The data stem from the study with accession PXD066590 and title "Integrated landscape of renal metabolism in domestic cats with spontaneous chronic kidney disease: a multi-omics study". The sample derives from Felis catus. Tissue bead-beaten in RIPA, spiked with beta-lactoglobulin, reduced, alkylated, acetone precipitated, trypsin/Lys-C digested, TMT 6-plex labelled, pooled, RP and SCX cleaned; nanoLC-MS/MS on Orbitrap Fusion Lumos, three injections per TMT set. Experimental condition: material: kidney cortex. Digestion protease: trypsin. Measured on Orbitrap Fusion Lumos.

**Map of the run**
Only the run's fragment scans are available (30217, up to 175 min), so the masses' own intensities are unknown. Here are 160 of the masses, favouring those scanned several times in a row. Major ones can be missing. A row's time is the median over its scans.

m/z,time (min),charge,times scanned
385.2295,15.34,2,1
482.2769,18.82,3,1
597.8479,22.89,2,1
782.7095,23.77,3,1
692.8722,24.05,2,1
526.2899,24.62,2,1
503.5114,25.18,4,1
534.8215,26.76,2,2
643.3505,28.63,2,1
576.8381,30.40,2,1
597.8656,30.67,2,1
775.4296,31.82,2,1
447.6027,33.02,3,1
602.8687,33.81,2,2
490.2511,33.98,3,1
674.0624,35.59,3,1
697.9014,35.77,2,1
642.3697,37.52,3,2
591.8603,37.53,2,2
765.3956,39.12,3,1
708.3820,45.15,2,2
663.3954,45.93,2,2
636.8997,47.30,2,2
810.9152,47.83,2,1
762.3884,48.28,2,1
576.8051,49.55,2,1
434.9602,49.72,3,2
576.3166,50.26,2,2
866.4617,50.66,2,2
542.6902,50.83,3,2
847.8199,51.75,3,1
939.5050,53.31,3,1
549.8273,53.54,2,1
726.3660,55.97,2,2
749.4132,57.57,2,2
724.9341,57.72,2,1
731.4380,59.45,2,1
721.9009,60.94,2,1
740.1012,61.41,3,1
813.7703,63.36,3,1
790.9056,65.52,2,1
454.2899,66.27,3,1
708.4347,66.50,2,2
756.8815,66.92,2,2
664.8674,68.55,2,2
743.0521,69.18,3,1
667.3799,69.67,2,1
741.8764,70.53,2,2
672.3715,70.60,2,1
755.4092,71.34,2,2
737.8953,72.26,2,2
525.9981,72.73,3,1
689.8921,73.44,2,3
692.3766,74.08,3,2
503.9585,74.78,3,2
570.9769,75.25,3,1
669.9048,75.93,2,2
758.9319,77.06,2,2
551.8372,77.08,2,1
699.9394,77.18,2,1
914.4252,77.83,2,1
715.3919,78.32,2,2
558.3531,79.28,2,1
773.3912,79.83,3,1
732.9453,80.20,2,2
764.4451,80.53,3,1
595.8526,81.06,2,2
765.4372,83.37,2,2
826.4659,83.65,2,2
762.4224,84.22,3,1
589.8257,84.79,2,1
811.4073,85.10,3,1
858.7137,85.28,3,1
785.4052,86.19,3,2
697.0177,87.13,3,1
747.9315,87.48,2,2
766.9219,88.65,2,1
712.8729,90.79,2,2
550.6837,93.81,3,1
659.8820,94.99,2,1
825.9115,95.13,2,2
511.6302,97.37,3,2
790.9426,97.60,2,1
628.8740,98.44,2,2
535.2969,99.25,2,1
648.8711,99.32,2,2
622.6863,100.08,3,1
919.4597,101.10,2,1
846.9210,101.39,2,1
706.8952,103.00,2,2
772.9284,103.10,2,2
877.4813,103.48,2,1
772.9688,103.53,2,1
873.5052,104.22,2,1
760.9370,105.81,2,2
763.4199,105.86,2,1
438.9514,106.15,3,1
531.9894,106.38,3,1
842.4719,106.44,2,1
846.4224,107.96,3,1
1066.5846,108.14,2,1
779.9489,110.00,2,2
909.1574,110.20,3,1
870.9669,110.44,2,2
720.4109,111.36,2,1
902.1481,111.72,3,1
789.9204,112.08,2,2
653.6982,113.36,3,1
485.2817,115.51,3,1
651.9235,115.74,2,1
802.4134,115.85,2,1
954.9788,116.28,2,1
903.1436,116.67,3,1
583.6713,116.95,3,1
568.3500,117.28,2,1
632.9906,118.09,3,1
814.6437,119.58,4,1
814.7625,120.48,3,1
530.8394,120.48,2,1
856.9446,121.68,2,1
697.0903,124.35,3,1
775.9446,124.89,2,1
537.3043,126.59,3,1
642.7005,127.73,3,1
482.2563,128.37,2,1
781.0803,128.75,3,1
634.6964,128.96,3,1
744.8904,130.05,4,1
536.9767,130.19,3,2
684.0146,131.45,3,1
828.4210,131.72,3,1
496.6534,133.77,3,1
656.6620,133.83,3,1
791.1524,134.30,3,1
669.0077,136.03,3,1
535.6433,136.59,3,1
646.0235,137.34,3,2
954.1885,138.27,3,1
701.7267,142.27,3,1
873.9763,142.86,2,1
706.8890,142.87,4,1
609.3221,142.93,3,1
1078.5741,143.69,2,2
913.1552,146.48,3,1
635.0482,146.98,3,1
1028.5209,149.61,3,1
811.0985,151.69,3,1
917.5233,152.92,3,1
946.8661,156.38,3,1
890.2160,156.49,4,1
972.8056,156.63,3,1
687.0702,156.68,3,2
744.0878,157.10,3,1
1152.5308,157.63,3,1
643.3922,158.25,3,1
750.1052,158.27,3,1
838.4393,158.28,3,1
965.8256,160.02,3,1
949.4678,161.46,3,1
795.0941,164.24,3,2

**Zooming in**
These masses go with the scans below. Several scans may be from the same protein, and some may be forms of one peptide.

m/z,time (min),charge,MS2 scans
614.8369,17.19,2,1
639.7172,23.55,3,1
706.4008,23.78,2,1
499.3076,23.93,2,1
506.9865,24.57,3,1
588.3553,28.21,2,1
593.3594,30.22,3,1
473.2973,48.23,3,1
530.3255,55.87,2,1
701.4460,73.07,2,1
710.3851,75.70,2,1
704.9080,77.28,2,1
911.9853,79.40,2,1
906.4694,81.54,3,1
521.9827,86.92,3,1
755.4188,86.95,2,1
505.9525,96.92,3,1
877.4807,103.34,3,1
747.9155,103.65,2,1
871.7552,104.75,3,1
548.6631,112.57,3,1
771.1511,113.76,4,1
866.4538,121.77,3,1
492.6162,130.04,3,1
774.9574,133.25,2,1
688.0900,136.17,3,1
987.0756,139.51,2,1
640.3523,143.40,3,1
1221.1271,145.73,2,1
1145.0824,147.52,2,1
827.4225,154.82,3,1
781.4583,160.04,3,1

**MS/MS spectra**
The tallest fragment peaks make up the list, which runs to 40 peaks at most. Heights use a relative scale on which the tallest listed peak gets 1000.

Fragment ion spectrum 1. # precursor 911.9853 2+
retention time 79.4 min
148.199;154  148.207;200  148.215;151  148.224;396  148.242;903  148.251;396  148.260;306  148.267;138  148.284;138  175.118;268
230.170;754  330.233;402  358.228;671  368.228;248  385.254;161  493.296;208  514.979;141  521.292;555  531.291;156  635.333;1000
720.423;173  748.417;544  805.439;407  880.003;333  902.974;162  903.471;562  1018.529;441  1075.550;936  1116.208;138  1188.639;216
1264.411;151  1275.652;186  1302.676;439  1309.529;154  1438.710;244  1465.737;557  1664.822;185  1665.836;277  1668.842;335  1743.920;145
Annotated peaks:
mz,ion
175.118,y1
385.254,y3
1018.529,y9
1075.550,y10
1188.639,y11
1302.676,y12
1465.737,y13
358.228,b1
521.292,b2
635.333,b3
748.417,b4
805.439,b5
1275.652,b10
1438.710,b11
368.228,y3-NH3
531.291,y4-NH3
330.233,a1
493.296,a2
720.423,a4
902.974,precursor-H2O++
903.471,precursor-NH3++
230.170,tag ion
Possible peptides:
1. (tmt)-QYNIGPSASQYPLR (confidence 0.99)
Protein: Fibronectin (FN1, A0ABI7ZSN8)

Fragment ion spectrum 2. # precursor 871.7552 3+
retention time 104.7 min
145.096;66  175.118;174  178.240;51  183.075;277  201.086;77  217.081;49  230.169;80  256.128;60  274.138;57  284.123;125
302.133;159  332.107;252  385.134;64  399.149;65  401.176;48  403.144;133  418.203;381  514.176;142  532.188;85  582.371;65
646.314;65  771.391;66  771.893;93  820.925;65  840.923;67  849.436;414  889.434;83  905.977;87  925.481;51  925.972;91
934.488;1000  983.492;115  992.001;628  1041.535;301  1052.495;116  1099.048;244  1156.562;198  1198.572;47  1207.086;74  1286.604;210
Annotated peaks:
mz,ion
175.118,y1
418.203,y3
646.314,y5
889.434,y8
1052.495,y9
1286.604,y11
771.391,y13++
820.925,y14++
849.436,y15++
905.977,y16++
934.488,y17++
992.001,y18++
1041.535,y19++
1099.048,y20++
1156.562,y21++
1207.086,y22++
201.086,b2
302.133,b3
532.188,b5
401.176,y3-NH3
840.923,y15-NH3++
925.481,y17-H2O++
925.972,y17-NH3++
983.492,y18-NH3++
1198.572,y22-NH3++
183.075,b2-H2O
284.123,b3-H2O
399.149,b4-H2O
514.176,b5-H2O
274.138,a3
217.081,int. TD
332.107,int. TDD
403.144,int. ATDD
771.893,y13++ 13C
Possible peptides:
1. (ac)-SATDDVDGLGVVRPHYGSVLDNER (confidence 0.99)
Protein: IQ motif containing GTPase activating protein 1 (IQGAP1, A0ABI7Y4J9)

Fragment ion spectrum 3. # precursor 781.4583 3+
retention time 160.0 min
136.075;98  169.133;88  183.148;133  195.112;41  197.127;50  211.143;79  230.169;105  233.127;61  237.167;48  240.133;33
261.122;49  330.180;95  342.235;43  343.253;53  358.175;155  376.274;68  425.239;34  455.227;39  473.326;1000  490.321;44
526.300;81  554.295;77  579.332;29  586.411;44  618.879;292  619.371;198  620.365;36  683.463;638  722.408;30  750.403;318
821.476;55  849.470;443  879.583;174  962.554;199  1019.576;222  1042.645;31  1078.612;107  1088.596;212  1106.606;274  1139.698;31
Annotated peaks:
mz,ion
376.274,y1
473.326,y2
237.167,y2++
586.411,y3
683.463,y4
342.235,y4++
879.583,y6
1042.645,y7
1139.698,y8
618.879,y9++
343.253,b1
490.321,b2
750.403,b4
849.470,b5
962.554,b6
1019.576,b7
1106.606,b8
1088.596,b8-H2O
722.408,a4
821.476,a5
1078.612,a8
169.133,int. PV-CO
183.148,int. PL-CO
195.112,int. PP
197.127,int. PV
211.143,int. PL
233.127,int. PY-CO
261.122,int. PY
358.175,int. PPY
455.227,int. PPYP
554.295,int. PPYPV
136.075,immonium Y
230.169,tag ion
Possible peptides:
1. (tmt)-LFEMVLGSPPYPVPLPK(tmt) (confidence 0.99)
Protein: MICOS complex subunit MIC60 (IMMT, A0ABI7VZU1)

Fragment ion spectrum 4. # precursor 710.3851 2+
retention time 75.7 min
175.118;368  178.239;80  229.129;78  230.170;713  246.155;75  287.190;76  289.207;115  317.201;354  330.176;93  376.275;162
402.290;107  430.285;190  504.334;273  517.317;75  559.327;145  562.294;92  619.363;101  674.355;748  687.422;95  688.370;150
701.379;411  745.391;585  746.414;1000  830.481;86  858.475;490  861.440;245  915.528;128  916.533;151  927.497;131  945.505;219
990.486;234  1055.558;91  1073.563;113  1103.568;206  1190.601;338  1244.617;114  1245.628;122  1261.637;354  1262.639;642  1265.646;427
Annotated peaks:
mz,ion
175.118,y1
246.155,y2
562.294,y5
746.414,y7
861.440,y8
990.486,y9
1103.568,y10
317.201,b1
430.285,b2
559.327,b3
674.355,b4
745.391,b5
858.475,b6
945.505,b7
1073.563,b8
229.129,y2-NH3
330.176,y3-NH3
927.497,b7-H2O
1055.558,b8-H2O
289.207,a1
402.290,a2
830.481,a6
701.379,precursor-H2O++
230.170,tag ion
Possible peptides:
1. (tmt)-SLEDALSQTAR (confidence 0.99)
Protein: MICOS complex subunit MIC60 (IMMT, A0ABI7VZU1)

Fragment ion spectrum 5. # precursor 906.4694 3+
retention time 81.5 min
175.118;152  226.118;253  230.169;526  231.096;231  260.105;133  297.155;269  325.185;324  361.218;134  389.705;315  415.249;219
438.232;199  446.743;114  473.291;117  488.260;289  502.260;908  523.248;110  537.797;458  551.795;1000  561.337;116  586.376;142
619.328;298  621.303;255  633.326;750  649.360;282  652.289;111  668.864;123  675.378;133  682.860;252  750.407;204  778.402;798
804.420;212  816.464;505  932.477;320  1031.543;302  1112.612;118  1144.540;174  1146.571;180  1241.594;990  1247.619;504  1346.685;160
Annotated peaks:
mz,ion
175.118,y1
361.218,y3
561.337,y5
675.378,y6
804.420,y7
932.477,y8
1031.543,y9
1146.571,y10
1247.619,y11
1346.685,y12
231.096,b2
816.464,b5
1112.612,b8
297.155,int. PAQ
586.376,int. IDK(tmt)
230.169,tag ion
Possible peptides:
1. TEIDK(tmt)PAQMQVTDVQENSISVR (confidence 0.99)
Protein: Fibronectin (FN1, A0ABI7ZSN8)

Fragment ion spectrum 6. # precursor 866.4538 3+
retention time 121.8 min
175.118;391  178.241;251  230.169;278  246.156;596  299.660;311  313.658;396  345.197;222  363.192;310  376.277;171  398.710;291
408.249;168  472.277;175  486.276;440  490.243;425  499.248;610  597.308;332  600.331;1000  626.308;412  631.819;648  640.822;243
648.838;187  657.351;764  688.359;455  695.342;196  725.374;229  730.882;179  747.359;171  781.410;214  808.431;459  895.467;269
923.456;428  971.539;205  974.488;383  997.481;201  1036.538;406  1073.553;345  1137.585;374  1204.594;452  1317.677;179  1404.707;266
Annotated peaks:
mz,ion
175.118,y1
246.156,y2
695.342,y6
808.431,y7
923.456,y8
1036.538,y9
1137.585,y10
971.539,b6
486.276,b6++
600.331,b8++
657.351,b9++
730.882,b10++
781.410,b11++
895.467,b13++
997.481,y17-H2O++
648.838,b9-NH3++
499.248,int. QEQI
230.169,tag ion
Possible peptides:
1. (tmt)-RLSQEQIDNFTLDINTAYAR (confidence 0.99)
Protein: MICOS complex subunit MIC60 (IMMT, A0ABI7VZU1)

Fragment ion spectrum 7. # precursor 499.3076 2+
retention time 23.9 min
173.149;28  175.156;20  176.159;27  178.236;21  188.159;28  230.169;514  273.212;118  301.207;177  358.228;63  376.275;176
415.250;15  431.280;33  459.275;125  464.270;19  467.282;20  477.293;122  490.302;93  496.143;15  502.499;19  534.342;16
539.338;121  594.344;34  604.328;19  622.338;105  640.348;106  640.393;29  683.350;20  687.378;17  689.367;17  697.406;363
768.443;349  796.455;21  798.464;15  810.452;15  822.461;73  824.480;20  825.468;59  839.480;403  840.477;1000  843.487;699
Annotated peaks: no assignments
Possible peptides: unidentified

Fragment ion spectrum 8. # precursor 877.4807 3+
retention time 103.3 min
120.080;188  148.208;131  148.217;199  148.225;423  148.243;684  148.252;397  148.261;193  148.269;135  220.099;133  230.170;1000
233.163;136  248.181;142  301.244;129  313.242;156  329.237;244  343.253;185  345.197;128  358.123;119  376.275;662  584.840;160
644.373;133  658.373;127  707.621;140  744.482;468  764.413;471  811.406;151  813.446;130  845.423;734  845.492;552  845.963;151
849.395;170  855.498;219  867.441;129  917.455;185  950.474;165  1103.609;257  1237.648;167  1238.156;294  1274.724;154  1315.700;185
Annotated peaks:
mz,ion
376.275,y1
1103.609,y8
1315.700,y10
345.197,b1
811.406,b5
584.840,b6++
658.373,b7++
764.413,b9++
950.474,b13++
120.080,immonium F
230.170,tag ion
Possible peptides:
1. (tmt)-DSLHEK(tmt)FPDAGEDELLK(tmt) (confidence 0.90)
Protein: IQ motif containing GTPase activating protein 1 (IQGAP1, A0ABI7Y4J9)

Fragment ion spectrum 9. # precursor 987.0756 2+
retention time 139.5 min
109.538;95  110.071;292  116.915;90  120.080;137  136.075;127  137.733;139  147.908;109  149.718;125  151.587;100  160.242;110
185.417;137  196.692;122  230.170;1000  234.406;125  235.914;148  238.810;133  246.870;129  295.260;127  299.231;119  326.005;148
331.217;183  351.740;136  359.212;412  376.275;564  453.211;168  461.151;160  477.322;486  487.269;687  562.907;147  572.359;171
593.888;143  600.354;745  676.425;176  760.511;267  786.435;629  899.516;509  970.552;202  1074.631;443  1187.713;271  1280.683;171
Annotated peaks:
mz,ion
376.275,y1
477.322,y2
760.511,y5
1074.631,y8
1187.713,y9
359.212,b1
487.269,b2
600.354,b3
786.435,b4
899.516,b5
970.552,b6
331.217,a1
572.359,a3
230.170,tag ion
Possible peptides:
1. (tmt)-EQLWLANEGLITK(tmt) (confidence 0.99)
Protein: IQ motif containing GTPase activating protein 1 (IQGAP1, A0ABI7Y4J9)

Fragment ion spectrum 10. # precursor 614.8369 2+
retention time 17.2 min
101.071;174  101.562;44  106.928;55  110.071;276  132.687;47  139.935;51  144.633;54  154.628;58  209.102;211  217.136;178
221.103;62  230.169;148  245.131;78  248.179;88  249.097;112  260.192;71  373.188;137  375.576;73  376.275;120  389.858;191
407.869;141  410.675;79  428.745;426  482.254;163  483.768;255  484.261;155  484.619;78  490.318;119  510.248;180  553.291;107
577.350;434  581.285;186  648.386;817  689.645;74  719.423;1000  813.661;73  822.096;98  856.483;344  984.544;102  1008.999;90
Annotated peaks:
mz,ion
376.275,y1
490.318,y2
577.350,y3
648.386,y4
719.423,y5
856.483,y6
428.745,y6++
984.544,y7
245.131,b2
373.188,b3
510.248,b4
581.285,b5
483.768,y7-H2O++
484.261,y7-NH3++
217.136,a2
482.254,a4
553.291,a5
209.102,int. HA
101.071,immonium Q
110.071,immonium H
230.169,tag ion
Possible peptides:
1. MLQHAASNK(tmt) (confidence 0.99)
Protein: IQ motif containing GTPase activating protein 1 (IQGAP1, A0ABI7Y4J9)

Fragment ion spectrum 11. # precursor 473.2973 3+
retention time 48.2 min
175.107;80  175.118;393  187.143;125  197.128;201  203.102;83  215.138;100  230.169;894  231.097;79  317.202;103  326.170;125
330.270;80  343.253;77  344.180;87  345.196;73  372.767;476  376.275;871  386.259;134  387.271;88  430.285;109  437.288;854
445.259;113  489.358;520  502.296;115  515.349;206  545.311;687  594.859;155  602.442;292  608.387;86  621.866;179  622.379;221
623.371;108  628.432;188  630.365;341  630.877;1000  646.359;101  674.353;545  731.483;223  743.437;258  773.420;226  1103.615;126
Annotated peaks:
mz,ion
175.118,y1
372.767,y4++
437.288,y5++
317.202,b1
430.285,b2
545.311,b3
674.353,b4
773.420,b5
622.379,b7++
515.349,y2-NH3
628.432,y3-NH3
646.359,a4
230.169,tag ion
Possible peptides:
1. (tmt)-SLDEVIK(tmt)R (confidence 0.99)
Protein: Aldehyde dehydrogenase domain-containing protein (ALDH1A1, A0ABI7Y9T4)

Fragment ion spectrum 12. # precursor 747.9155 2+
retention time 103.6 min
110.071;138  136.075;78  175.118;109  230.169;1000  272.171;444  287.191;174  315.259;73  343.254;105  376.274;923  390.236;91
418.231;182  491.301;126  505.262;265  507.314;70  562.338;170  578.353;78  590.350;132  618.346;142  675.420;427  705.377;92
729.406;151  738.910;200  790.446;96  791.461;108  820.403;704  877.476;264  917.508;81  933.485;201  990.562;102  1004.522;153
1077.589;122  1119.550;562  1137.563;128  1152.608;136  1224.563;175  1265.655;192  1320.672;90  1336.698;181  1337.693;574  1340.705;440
Annotated peaks:
mz,ion
376.274,y1
491.301,y2
562.338,y3
675.420,y4
790.446,y5
877.476,y6
990.562,y7
1077.589,y8
287.191,b1
418.231,b2
505.262,b3
618.346,b4
705.377,b5
820.403,b6
933.485,b7
1004.522,b8
1119.550,b9
390.236,a2
590.350,a4
738.910,precursor-H2O++
230.169,tag ion
Possible peptides:
1. (tmt)-GMSISDLADK(tmt) (confidence 0.99)
Protein: MICOS complex subunit MIC60 (IMMT, A0ABI7VZU1)

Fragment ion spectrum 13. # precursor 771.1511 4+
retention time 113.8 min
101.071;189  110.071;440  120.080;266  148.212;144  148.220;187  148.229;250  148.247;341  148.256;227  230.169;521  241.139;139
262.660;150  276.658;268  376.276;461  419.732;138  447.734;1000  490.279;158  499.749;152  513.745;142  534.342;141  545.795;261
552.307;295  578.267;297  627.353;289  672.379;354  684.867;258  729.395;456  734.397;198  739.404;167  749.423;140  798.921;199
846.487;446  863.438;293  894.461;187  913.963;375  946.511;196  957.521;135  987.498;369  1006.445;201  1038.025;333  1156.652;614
Annotated peaks:
mz,ion
376.276,y1
627.353,y6++
684.867,y7++
734.397,y8++
798.921,y9++
863.438,y10++
913.963,y11++
987.498,y12++
1038.025,y13++
241.139,b3++
552.307,b4
276.658,b4++
894.461,b7
447.734,b7++
545.795,b9-H2O++
110.071,immonium H
120.080,immonium F
230.169,tag ion
Possible peptides:
1. (tmt)-GHGAINDLTFTEEVDMK(tmt)EMEK(tmt) (confidence 0.99)
Protein: Inter-alpha-trypsin inhibitor heavy chain H3 (ITIH3, A0ABI8ADJ3)

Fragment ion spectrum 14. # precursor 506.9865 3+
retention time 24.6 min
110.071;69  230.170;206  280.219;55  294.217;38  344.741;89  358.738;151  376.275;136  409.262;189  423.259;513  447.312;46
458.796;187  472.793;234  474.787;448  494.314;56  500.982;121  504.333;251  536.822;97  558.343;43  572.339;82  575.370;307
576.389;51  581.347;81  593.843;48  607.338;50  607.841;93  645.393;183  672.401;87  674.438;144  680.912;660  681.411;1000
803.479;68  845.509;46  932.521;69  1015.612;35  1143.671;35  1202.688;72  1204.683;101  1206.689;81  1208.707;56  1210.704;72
Annotated peaks:
mz,ion
376.275,y1
447.312,y2
504.333,y3
575.370,y4
674.438,y5
803.479,y6
932.521,y7
294.217,b1++
358.738,b2++
845.509,b3
423.259,b3++
472.793,b4++
1015.612,b5
536.822,b6++
1143.671,b7
572.339,b7++
558.343,y4-NH3
500.982,precursor-H2O+++
230.170,tag ion
Possible peptides:
1. (tmt)-K(tmt)EEVAGAK(tmt) (confidence 0.99)
Protein: MICOS complex subunit MIC60 (IMMT, A0ABI7VZU1)

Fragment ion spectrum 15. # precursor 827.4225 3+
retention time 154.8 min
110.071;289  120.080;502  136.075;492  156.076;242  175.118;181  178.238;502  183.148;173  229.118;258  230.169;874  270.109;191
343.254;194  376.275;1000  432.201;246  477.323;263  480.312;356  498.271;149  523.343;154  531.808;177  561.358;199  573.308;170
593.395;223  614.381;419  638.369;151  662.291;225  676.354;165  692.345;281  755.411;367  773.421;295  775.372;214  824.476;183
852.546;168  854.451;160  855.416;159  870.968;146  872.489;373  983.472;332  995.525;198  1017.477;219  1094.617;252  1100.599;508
Annotated peaks:
mz,ion
175.118,y1
432.201,y3
662.291,y5
775.372,y6
1017.477,y8
343.254,b1
573.308,b3
773.421,b5
872.489,b6
1100.599,b8
755.411,b5-H2O
136.075,immonium Y
230.169,tag ion
Possible peptides:
1. (tmt)-LDDLSVLDLSYNQLTEC(cam)PR (confidence 0.99)
Protein: FLII actin remodeling protein (FLII, A0ABI8AFV7)

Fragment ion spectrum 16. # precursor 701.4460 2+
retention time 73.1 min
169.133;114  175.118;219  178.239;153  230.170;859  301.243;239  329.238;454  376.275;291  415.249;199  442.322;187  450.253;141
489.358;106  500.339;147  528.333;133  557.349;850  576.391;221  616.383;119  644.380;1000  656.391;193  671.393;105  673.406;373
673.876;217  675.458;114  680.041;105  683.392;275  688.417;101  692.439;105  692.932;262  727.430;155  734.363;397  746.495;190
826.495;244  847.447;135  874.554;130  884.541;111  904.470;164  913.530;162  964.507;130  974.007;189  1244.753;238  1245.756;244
Annotated peaks:
mz,ion
376.275,y1
489.358,y2
874.554,y6
528.333,b3
913.530,b7
500.339,a3
692.439,precursor-H2O++
692.932,precursor-NH3++
230.170,tag ion
Possible peptides:
1. (tmt)-AINTLNGLK(tmt) (confidence 0.35)
2. something unlisted (confidence 0.65)
Protein: a variant or close relative of ELAV-like protein (ELAVL1, A0ABI8AG74), if the peptide is right

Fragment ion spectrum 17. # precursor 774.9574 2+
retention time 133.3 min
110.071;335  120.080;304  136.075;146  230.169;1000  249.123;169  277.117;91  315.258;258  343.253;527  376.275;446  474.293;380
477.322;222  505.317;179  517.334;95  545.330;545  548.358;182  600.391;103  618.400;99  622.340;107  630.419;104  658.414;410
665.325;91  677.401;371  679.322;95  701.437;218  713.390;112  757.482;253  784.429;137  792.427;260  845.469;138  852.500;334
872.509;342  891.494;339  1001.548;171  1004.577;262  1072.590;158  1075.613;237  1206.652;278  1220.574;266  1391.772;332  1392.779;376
Annotated peaks:
mz,ion
376.275,y1
477.322,y2
548.358,y3
677.401,y4
792.427,y5
891.494,y6
1004.577,y7
1075.613,y8
1206.652,y9
343.253,b1
474.293,b2
545.330,b3
658.414,b4
757.482,b5
872.509,b6
1001.548,b7
1072.590,b8
315.258,a1
517.334,a3
630.419,a4
230.169,tag ion
Possible peptides:
1. (tmt)-LMAIVDEATK(tmt) (confidence 0.99)
Protein: Apolipoprotein A-I (APOA1, A0ABI7YH13)

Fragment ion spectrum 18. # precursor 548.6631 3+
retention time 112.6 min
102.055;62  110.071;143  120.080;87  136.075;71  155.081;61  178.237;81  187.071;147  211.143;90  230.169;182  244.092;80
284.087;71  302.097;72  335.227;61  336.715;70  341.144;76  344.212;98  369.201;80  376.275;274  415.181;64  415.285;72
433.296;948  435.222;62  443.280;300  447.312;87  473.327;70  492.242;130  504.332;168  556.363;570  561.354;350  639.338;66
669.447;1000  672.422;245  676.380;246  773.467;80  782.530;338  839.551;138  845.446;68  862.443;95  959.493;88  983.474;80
Annotated peaks:
mz,ion
376.275,y1
433.296,y2
504.332,y3
561.354,y4
676.380,y5
862.443,y7
344.212,b1
443.280,b2
556.363,b3
669.447,b4
782.530,b5
839.551,b6
415.285,a2
187.071,int. GE
244.092,int. DGA
284.087,int. GED-H2O
302.097,int. GED
415.181,int. LGED
102.055,immonium E
230.169,tag ion
Possible peptides:
1. (tmt)-NVLLLGEDGAGK(tmt) (confidence 0.99)
Protein: Dynein light intermediate chain (DYNC1LI1, A0ABI7WZB2)

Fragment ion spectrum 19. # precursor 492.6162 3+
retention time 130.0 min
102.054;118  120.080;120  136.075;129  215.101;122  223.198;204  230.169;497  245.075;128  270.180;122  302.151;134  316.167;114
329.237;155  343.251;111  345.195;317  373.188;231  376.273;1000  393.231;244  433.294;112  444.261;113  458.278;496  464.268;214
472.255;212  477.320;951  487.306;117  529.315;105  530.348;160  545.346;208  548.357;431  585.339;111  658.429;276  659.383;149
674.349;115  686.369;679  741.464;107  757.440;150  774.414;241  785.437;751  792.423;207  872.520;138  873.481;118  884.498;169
Relative to scan 17, the neutral mass is about 73.07 Da lighter. The peaks in common include that scan's y1, y2, y3 and y5. Moved by the same mass: scan 17's b1 to 270.180 (b3 here), b3 to 472.255 (b5 here), b4 to 585.339 (b6 here).
Annotated peaks:
mz,ion
376.273,y1
477.320,y2
548.357,y3
792.423,y5
270.180,b3
472.255,b5
585.339,b6
530.348,y3-H2O
659.383,y4-H2O
774.414,y5-H2O
873.481,y6-H2O
444.261,a5
302.151,int. GLM
316.167,int. LMA
373.188,int. GLMA
102.054,immonium E
230.169,tag ion
Possible peptides:
1. VGLMAIVDEATK(tmt) (confidence 0.99)
Protein: Apolipoprotein A-I (APOA1, A0ABI7YH13)

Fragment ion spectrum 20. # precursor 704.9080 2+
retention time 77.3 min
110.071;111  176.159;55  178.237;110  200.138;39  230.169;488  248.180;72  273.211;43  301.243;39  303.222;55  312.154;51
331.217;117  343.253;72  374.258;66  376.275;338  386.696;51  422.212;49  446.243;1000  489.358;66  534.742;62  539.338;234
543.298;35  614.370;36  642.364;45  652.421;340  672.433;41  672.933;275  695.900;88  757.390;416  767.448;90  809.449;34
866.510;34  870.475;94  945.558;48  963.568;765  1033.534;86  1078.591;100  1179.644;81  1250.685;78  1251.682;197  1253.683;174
Annotated peaks:
mz,ion
376.275,y1
539.338,y2
652.421,y3
767.448,y4
866.510,y5
963.568,y6
1078.591,y7
331.217,b1
446.243,b2
543.298,b3
642.364,b4
757.390,b5
870.475,b6
1033.534,b7
945.558,y6-H2O
303.222,a1
614.370,a4
695.900,precursor-H2O++
312.154,int. DPV
230.169,tag ion
Possible peptides:
1. (tmt)-TDPVDIYK(tmt) (confidence 0.99)
Protein: IQ motif containing GTPase activating protein 1 (IQGAP1, A0ABI7Y4J9)

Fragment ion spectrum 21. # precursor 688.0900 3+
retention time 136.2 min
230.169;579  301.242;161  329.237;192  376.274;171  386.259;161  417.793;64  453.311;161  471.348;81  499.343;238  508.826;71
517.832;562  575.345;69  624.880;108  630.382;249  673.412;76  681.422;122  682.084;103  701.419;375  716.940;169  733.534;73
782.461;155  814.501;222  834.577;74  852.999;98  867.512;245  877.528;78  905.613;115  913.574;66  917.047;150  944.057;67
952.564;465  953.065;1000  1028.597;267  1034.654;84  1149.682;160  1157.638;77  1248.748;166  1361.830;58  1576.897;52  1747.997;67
Annotated peaks:
mz,ion
376.274,y1
733.534,y2
834.577,y3
417.793,y3++
905.613,y4
453.311,y4++
1034.654,y5
517.832,y5++
1149.682,y6
575.345,y6++
1248.748,y7
624.880,y7++
1361.830,y8
681.422,y8++
716.940,y9++
782.461,y10++
867.512,y12++
329.237,b1
386.259,b2
499.343,b3
630.382,b4
701.419,b5
814.501,b6
913.574,b7
1028.597,b8
1157.638,b9
508.826,y5-H2O++
301.242,a1
471.348,a3
682.084,precursor-H2O+++
230.169,tag ion
Possible peptides:
1. (tmt)-VGLMAIVDEATK(tmt)K(tmt) (confidence 0.99)
Protein: Apolipoprotein A-I (APOA1, A0ABI7YH13)

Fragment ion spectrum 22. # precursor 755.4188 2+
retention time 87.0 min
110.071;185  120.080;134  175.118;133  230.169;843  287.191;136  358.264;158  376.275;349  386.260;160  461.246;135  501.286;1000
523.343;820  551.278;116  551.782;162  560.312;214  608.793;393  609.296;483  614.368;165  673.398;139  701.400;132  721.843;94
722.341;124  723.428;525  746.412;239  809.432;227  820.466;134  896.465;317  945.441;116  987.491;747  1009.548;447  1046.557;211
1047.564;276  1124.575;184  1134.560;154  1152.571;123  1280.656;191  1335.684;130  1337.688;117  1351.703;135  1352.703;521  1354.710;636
Annotated peaks:
mz,ion
376.275,y1
523.343,y2
809.432,y5
896.465,y6
1009.548,y7
1124.575,y8
287.191,b1
386.260,b2
501.286,b3
614.368,b4
701.400,b5
987.491,b8
1134.560,b9
358.264,a2
746.412,precursor-H2O++
120.080,immonium F
230.169,tag ion
Possible peptides:
1. (tmt)-GVDLSGNDFK(tmt) (confidence 0.99)
Protein: FLII actin remodeling protein (FLII, A0ABI8AFV7)
Probably mixed in: (tmt)-RPTEIC(cam)DDPEFIVGGATR/3 at m/z 754.72, with y1 175.118, y5 461.246, y6 560.312, y7 673.398, y8 820.466, y10 1046.557

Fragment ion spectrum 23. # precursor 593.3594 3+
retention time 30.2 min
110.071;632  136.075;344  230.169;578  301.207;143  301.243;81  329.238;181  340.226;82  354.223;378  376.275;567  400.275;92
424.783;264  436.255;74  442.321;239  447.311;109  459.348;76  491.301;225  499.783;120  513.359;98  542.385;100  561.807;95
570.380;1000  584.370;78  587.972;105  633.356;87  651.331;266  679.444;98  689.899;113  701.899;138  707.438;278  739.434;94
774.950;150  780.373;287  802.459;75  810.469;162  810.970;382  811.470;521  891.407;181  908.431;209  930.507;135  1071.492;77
Annotated peaks:
mz,ion
376.275,y1
491.301,y2
424.783,y3++
633.356,y7++
689.899,y8++
739.434,y9++
301.207,b1
400.275,b2
513.359,b3
930.507,b7
701.899,b9++
230.169,tag ion
Possible peptides:
1. (tmt)-AVLSSQDK(tmt)DK(tmt) (confidence 0.99)
Protein: Prealbumin-like fold domain-containing protein (A0ABI7XG29)

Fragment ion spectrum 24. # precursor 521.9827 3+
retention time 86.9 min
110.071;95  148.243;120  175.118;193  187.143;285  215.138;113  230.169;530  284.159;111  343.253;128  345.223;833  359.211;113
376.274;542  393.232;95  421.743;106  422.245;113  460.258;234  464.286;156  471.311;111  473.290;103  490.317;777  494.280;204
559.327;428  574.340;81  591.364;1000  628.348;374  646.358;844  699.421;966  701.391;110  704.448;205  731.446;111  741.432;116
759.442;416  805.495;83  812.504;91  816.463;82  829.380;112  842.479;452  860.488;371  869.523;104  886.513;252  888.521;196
Annotated peaks:
mz,ion
376.274,y1
490.317,y2
591.364,y3
704.448,y4
805.495,y5
460.258,b2
559.327,b3
646.358,b4
759.442,b5
860.488,b6
473.290,y2-NH3
574.340,y3-NH3
628.348,b4-H2O
741.432,b5-H2O
842.479,b6-H2O
731.446,a5
187.143,int. LT-CO
215.138,int. LT
230.169,tag ion
Possible peptides:
1. (tmt)-TEVSLTLTNK(tmt) (confidence 0.99)
Protein: IQ motif containing GTPase activating protein 1 (IQGAP1, A0ABI7Y4J9)

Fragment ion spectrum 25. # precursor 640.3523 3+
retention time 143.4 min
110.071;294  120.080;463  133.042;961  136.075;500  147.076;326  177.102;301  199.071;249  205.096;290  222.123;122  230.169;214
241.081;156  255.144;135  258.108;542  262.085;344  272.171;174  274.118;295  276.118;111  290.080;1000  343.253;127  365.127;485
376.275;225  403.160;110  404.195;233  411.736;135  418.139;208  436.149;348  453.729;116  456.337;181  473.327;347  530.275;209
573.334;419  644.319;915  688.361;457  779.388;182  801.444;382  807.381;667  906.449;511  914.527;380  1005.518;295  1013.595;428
Annotated peaks:
mz,ion
272.171,y2
573.334,y5
688.361,y6
801.444,y7
914.527,y8
1013.595,y9
530.275,b3
644.319,b4
807.381,b5
906.449,b6
1005.518,b7
255.144,y2-NH3
779.388,a5
136.075,immonium Y
230.169,tag ion
Possible peptides:
1. (tmt)-DGQNYVVLLDSTLPR (confidence 0.99)
Protein: Prealbumin-like fold domain-containing protein (A0ABI7XG29)

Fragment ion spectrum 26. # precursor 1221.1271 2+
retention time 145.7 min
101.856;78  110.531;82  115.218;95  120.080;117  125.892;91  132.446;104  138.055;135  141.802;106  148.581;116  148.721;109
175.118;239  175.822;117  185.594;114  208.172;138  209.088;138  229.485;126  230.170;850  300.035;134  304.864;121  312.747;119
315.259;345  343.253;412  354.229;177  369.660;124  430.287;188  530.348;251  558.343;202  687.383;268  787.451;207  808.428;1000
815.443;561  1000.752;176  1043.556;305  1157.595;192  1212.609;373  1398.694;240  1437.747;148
Compared with scan 6, the neutral mass is about 156.10 Da lighter. Shared peaks include that scan's y1 and y7. Moved by the same mass: scan 6's b6 to 815.443 (b5 here).
Annotated peaks:
mz,ion
175.118,y1
808.428,y7
1398.694,y12
343.253,b1
430.287,b2
558.343,b3
687.383,b4
815.443,b5
1043.556,b7
1157.595,b8
315.259,a1
530.348,a3
787.451,a5
1212.609,precursor-NH3++
120.080,immonium F
230.170,tag ion
Possible peptides:
1. (tmt)-LSQEQIDNFTLDINTAYAR (confidence 0.99)
Protein: MICOS complex subunit MIC60 (IMMT, A0ABI7VZU1)

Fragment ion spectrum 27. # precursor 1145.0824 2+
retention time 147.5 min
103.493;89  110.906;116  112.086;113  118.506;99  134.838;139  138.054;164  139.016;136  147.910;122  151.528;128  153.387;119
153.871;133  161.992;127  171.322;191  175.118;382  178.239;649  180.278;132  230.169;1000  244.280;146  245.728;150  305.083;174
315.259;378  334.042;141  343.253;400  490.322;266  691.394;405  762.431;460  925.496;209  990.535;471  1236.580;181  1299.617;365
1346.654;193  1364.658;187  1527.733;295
Annotated peaks:
mz,ion
175.118,y1
990.535,y9
1364.658,y12
1527.733,y13
343.253,b1
490.322,b2
691.394,b4
762.431,b5
925.496,b6
1299.617,b9
1346.654,y12-H2O
315.259,a1
112.086,immonium R-NH3
230.169,tag ion
Possible peptides:
1. (tmt)-LFSNAYQMDLGGC(cam)ITTLR (confidence 0.90)
Protein: Aldehyde dehydrogenase domain-containing protein (ALDH1A1, A0ABI7Y9T4)

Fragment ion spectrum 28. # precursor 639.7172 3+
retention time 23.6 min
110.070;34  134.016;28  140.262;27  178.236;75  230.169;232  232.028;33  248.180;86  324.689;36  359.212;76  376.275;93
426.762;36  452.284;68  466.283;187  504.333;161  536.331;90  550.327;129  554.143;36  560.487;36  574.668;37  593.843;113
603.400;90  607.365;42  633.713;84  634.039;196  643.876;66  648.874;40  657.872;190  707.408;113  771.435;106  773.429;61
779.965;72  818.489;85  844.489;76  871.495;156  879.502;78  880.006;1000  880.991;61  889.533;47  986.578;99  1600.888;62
Annotated peaks:
mz,ion
376.275,y1
504.333,y2
603.400,y3
818.489,y5
889.533,y6
986.578,y7
779.965,y10++
359.212,b1
466.283,b4++
550.327,b6++
593.843,b7++
657.872,b8++
707.408,b9++
771.435,b10++
633.713,precursor-H2O+++
634.039,precursor-NH3+++
230.169,tag ion
Possible peptides:
1. (tmt)-ESK(tmt)QPASQVQK(tmt) (confidence 0.99)
Protein: MICOS complex subunit MIC60 (IMMT, A0ABI7VZU1)

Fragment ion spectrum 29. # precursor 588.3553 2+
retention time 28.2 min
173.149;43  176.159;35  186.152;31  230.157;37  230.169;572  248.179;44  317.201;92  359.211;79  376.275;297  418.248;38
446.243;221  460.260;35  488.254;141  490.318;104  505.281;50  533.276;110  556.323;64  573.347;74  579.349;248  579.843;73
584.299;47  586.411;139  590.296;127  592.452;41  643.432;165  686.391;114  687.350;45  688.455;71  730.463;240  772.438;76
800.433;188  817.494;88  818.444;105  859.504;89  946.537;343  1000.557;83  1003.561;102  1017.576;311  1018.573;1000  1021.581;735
Annotated peaks:
mz,ion
376.275,y1
586.411,y3
643.432,y4
730.463,y5
859.504,y6
317.201,b1
446.243,b2
533.276,b3
590.296,b4
687.350,b5
800.433,b6
418.248,a2
505.281,a3
772.438,a6
579.349,precursor-H2O++
579.843,precursor-NH3++
230.169,tag ion
Possible peptides:
1. (tmt)-SESGPLK(tmt) (confidence 0.99)
Protein: MICOS complex subunit MIC60 (IMMT, A0ABI7VZU1)

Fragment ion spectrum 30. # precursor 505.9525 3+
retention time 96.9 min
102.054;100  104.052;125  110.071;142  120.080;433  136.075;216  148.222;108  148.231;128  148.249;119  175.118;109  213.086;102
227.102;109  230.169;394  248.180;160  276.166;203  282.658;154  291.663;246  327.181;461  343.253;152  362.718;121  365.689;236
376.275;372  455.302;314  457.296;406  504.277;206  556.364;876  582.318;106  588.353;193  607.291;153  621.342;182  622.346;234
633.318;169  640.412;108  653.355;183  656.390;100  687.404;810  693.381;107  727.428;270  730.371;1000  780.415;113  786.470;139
Annotated peaks:
mz,ion
175.118,y1
276.166,y2
504.277,y4
633.318,y5
730.371,y6
365.689,y6++
457.296,b2
556.364,b3
687.404,b4
786.470,b5
227.102,int. PE
102.054,immonium E
104.052,immonium M
230.169,tag ion
Possible peptides:
1. (tmt)-VQVMVPEVETR (confidence 0.99)
Protein: Prealbumin-like fold domain-containing protein (A0ABI7XG29)

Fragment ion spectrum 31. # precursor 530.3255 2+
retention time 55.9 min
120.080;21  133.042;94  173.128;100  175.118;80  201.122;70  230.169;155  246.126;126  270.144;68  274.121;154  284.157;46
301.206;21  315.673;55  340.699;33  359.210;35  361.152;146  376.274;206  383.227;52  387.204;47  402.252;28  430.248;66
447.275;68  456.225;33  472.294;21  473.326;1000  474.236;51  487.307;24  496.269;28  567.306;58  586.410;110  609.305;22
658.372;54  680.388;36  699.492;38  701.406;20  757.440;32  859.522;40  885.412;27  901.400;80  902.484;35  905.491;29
Annotated peaks: no assignments
Possible peptides: no reliable match

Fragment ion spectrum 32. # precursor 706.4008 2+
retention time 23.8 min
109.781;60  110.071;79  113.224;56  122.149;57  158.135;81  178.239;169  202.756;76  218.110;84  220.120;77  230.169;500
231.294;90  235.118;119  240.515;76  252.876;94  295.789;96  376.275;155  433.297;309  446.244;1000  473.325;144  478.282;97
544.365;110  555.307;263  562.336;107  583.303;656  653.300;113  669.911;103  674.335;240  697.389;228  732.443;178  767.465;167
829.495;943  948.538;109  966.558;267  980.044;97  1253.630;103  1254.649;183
Annotated peaks:
mz,ion
376.275,y1
433.297,y2
562.336,y3
732.443,y5
829.495,y6
966.558,y7
446.244,b2
583.303,b3
948.538,y7-H2O
555.307,a3
697.389,precursor-H2O++
235.118,int. HP
110.071,immonium H
230.169,tag ion
Possible peptides:
1. (tmt)-TDHPGIEGK(tmt) (confidence 0.99)
Protein: MICOS complex subunit MIC60 (IMMT, A0ABI7VZU1)

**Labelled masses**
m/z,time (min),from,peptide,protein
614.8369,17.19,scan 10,MLQHAASNK(tmt),IQGAP1
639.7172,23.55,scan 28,(tmt)-ESK(tmt)QPASQVQK(tmt),IMMT
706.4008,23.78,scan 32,(tmt)-TDHPGIEGK(tmt),IMMT
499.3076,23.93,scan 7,unlabelled,-
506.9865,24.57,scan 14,(tmt)-K(tmt)EEVAGAK(tmt),IMMT
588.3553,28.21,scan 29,(tmt)-SESGPLK(tmt),IMMT
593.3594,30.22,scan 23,(tmt)-AVLSSQDK(tmt)DK(tmt),Prealbumin-like fold domain-containing protein (A0ABI7XG29)
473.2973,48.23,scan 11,(tmt)-SLDEVIK(tmt)R,ALDH1A1
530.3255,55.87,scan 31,unlabelled,-
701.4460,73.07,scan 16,(tmt)-AINTLNGLK(tmt) (only a guess),"a variant or close relative of ELAVL1, if the peptide is right"
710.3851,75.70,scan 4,(tmt)-SLEDALSQTAR,IMMT
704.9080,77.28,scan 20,(tmt)-TDPVDIYK(tmt),IQGAP1
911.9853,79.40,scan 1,(tmt)-QYNIGPSASQYPLR,FN1
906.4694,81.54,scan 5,TEIDK(tmt)PAQMQVTDVQENSISVR,FN1
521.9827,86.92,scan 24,(tmt)-TEVSLTLTNK(tmt),IQGAP1
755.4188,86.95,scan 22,(tmt)-GVDLSGNDFK(tmt),FLII
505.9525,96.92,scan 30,(tmt)-VQVMVPEVETR,Prealbumin-like fold domain-containing protein (A0ABI7XG29)
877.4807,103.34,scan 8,(tmt)-DSLHEK(tmt)FPDAGEDELLK(tmt),IQGAP1
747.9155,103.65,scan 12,(tmt)-GMSISDLADK(tmt),IMMT
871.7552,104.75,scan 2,(ac)-SATDDVDGLGVVRPHYGSVLDNER,IQGAP1
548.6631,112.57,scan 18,(tmt)-NVLLLGEDGAGK(tmt),DYNC1LI1
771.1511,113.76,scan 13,(tmt)-GHGAINDLTFTEEVDMK(tmt)EMEK(tmt),ITIH3
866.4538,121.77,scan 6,(tmt)-RLSQEQIDNFTLDINTAYAR,IMMT
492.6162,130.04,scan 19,VGLMAIVDEATK(tmt),APOA1
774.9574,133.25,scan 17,(tmt)-LMAIVDEATK(tmt),APOA1
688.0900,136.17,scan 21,(tmt)-VGLMAIVDEATK(tmt)K(tmt),APOA1
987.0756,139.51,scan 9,(tmt)-EQLWLANEGLITK(tmt),IQGAP1
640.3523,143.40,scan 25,(tmt)-DGQNYVVLLDSTLPR,Prealbumin-like fold domain-containing protein (A0ABI7XG29)
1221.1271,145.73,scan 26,(tmt)-LSQEQIDNFTLDINTAYAR,IMMT
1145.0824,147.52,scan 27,(tmt)-LFSNAYQMDLGGC(cam)ITTLR,ALDH1A1
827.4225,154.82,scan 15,(tmt)-LDDLSVLDLSYNQLTEC(cam)PR,FLII
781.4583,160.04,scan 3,(tmt)-LFEMVLGSPPYPVPLPK(tmt),IMMT

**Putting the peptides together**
- Scans 1 and 5: 2 peptides of Fibronectin (FN1, A0ABI7ZSN8). These scans cover residues 1041-1054 and 1540-1561 of its 2384 residues.
- Scans 2, 8, 9, 10, 20 and 24: 6 peptides of IQ motif containing GTPase activating protein 1 (IQGAP1, A0ABI7Y4J9). These scans cover residues 2-25, 739-751, 1089-1096, 1169-1185, 1231-1239 and 1359-1368 of its 1657 residues.
- Scans 3, 4, 6, 12, 14, 26, 28, 29 and 32: 9 peptides of MICOS complex subunit MIC60 (IMMT, A0ABI7VZU1). These scans cover residues 85-101, 104-110, 120-130, 171-179, 222-232, 313-320, 385-394 and 525-544 of its 757 residues.
- Scans 11 and 27: 2 peptides of Aldehyde dehydrogenase domain-containing protein (ALDH1A1, A0ABI7Y9T4). These scans cover residues 114-131 and 413-420 of its 501 residues.
- Scans 15 and 22: 2 peptides of FLII actin remodeling protein (FLII, A0ABI8AFV7). These scans cover residues 12-21 and 79-97 of its 1276 residues.
- Scans 17, 19 and 21: 3 peptides of Apolipoprotein A-I (APOA1, A0ABI7YH13). These scans cover residues 300-312 of its 316 residues.
- Scans 23, 25 and 30: 3 peptides of Prealbumin-like fold domain-containing protein (A0ABI7XG29). These scans cover residues 431-440, 464-474 and 1164-1178 of its 1280 residues.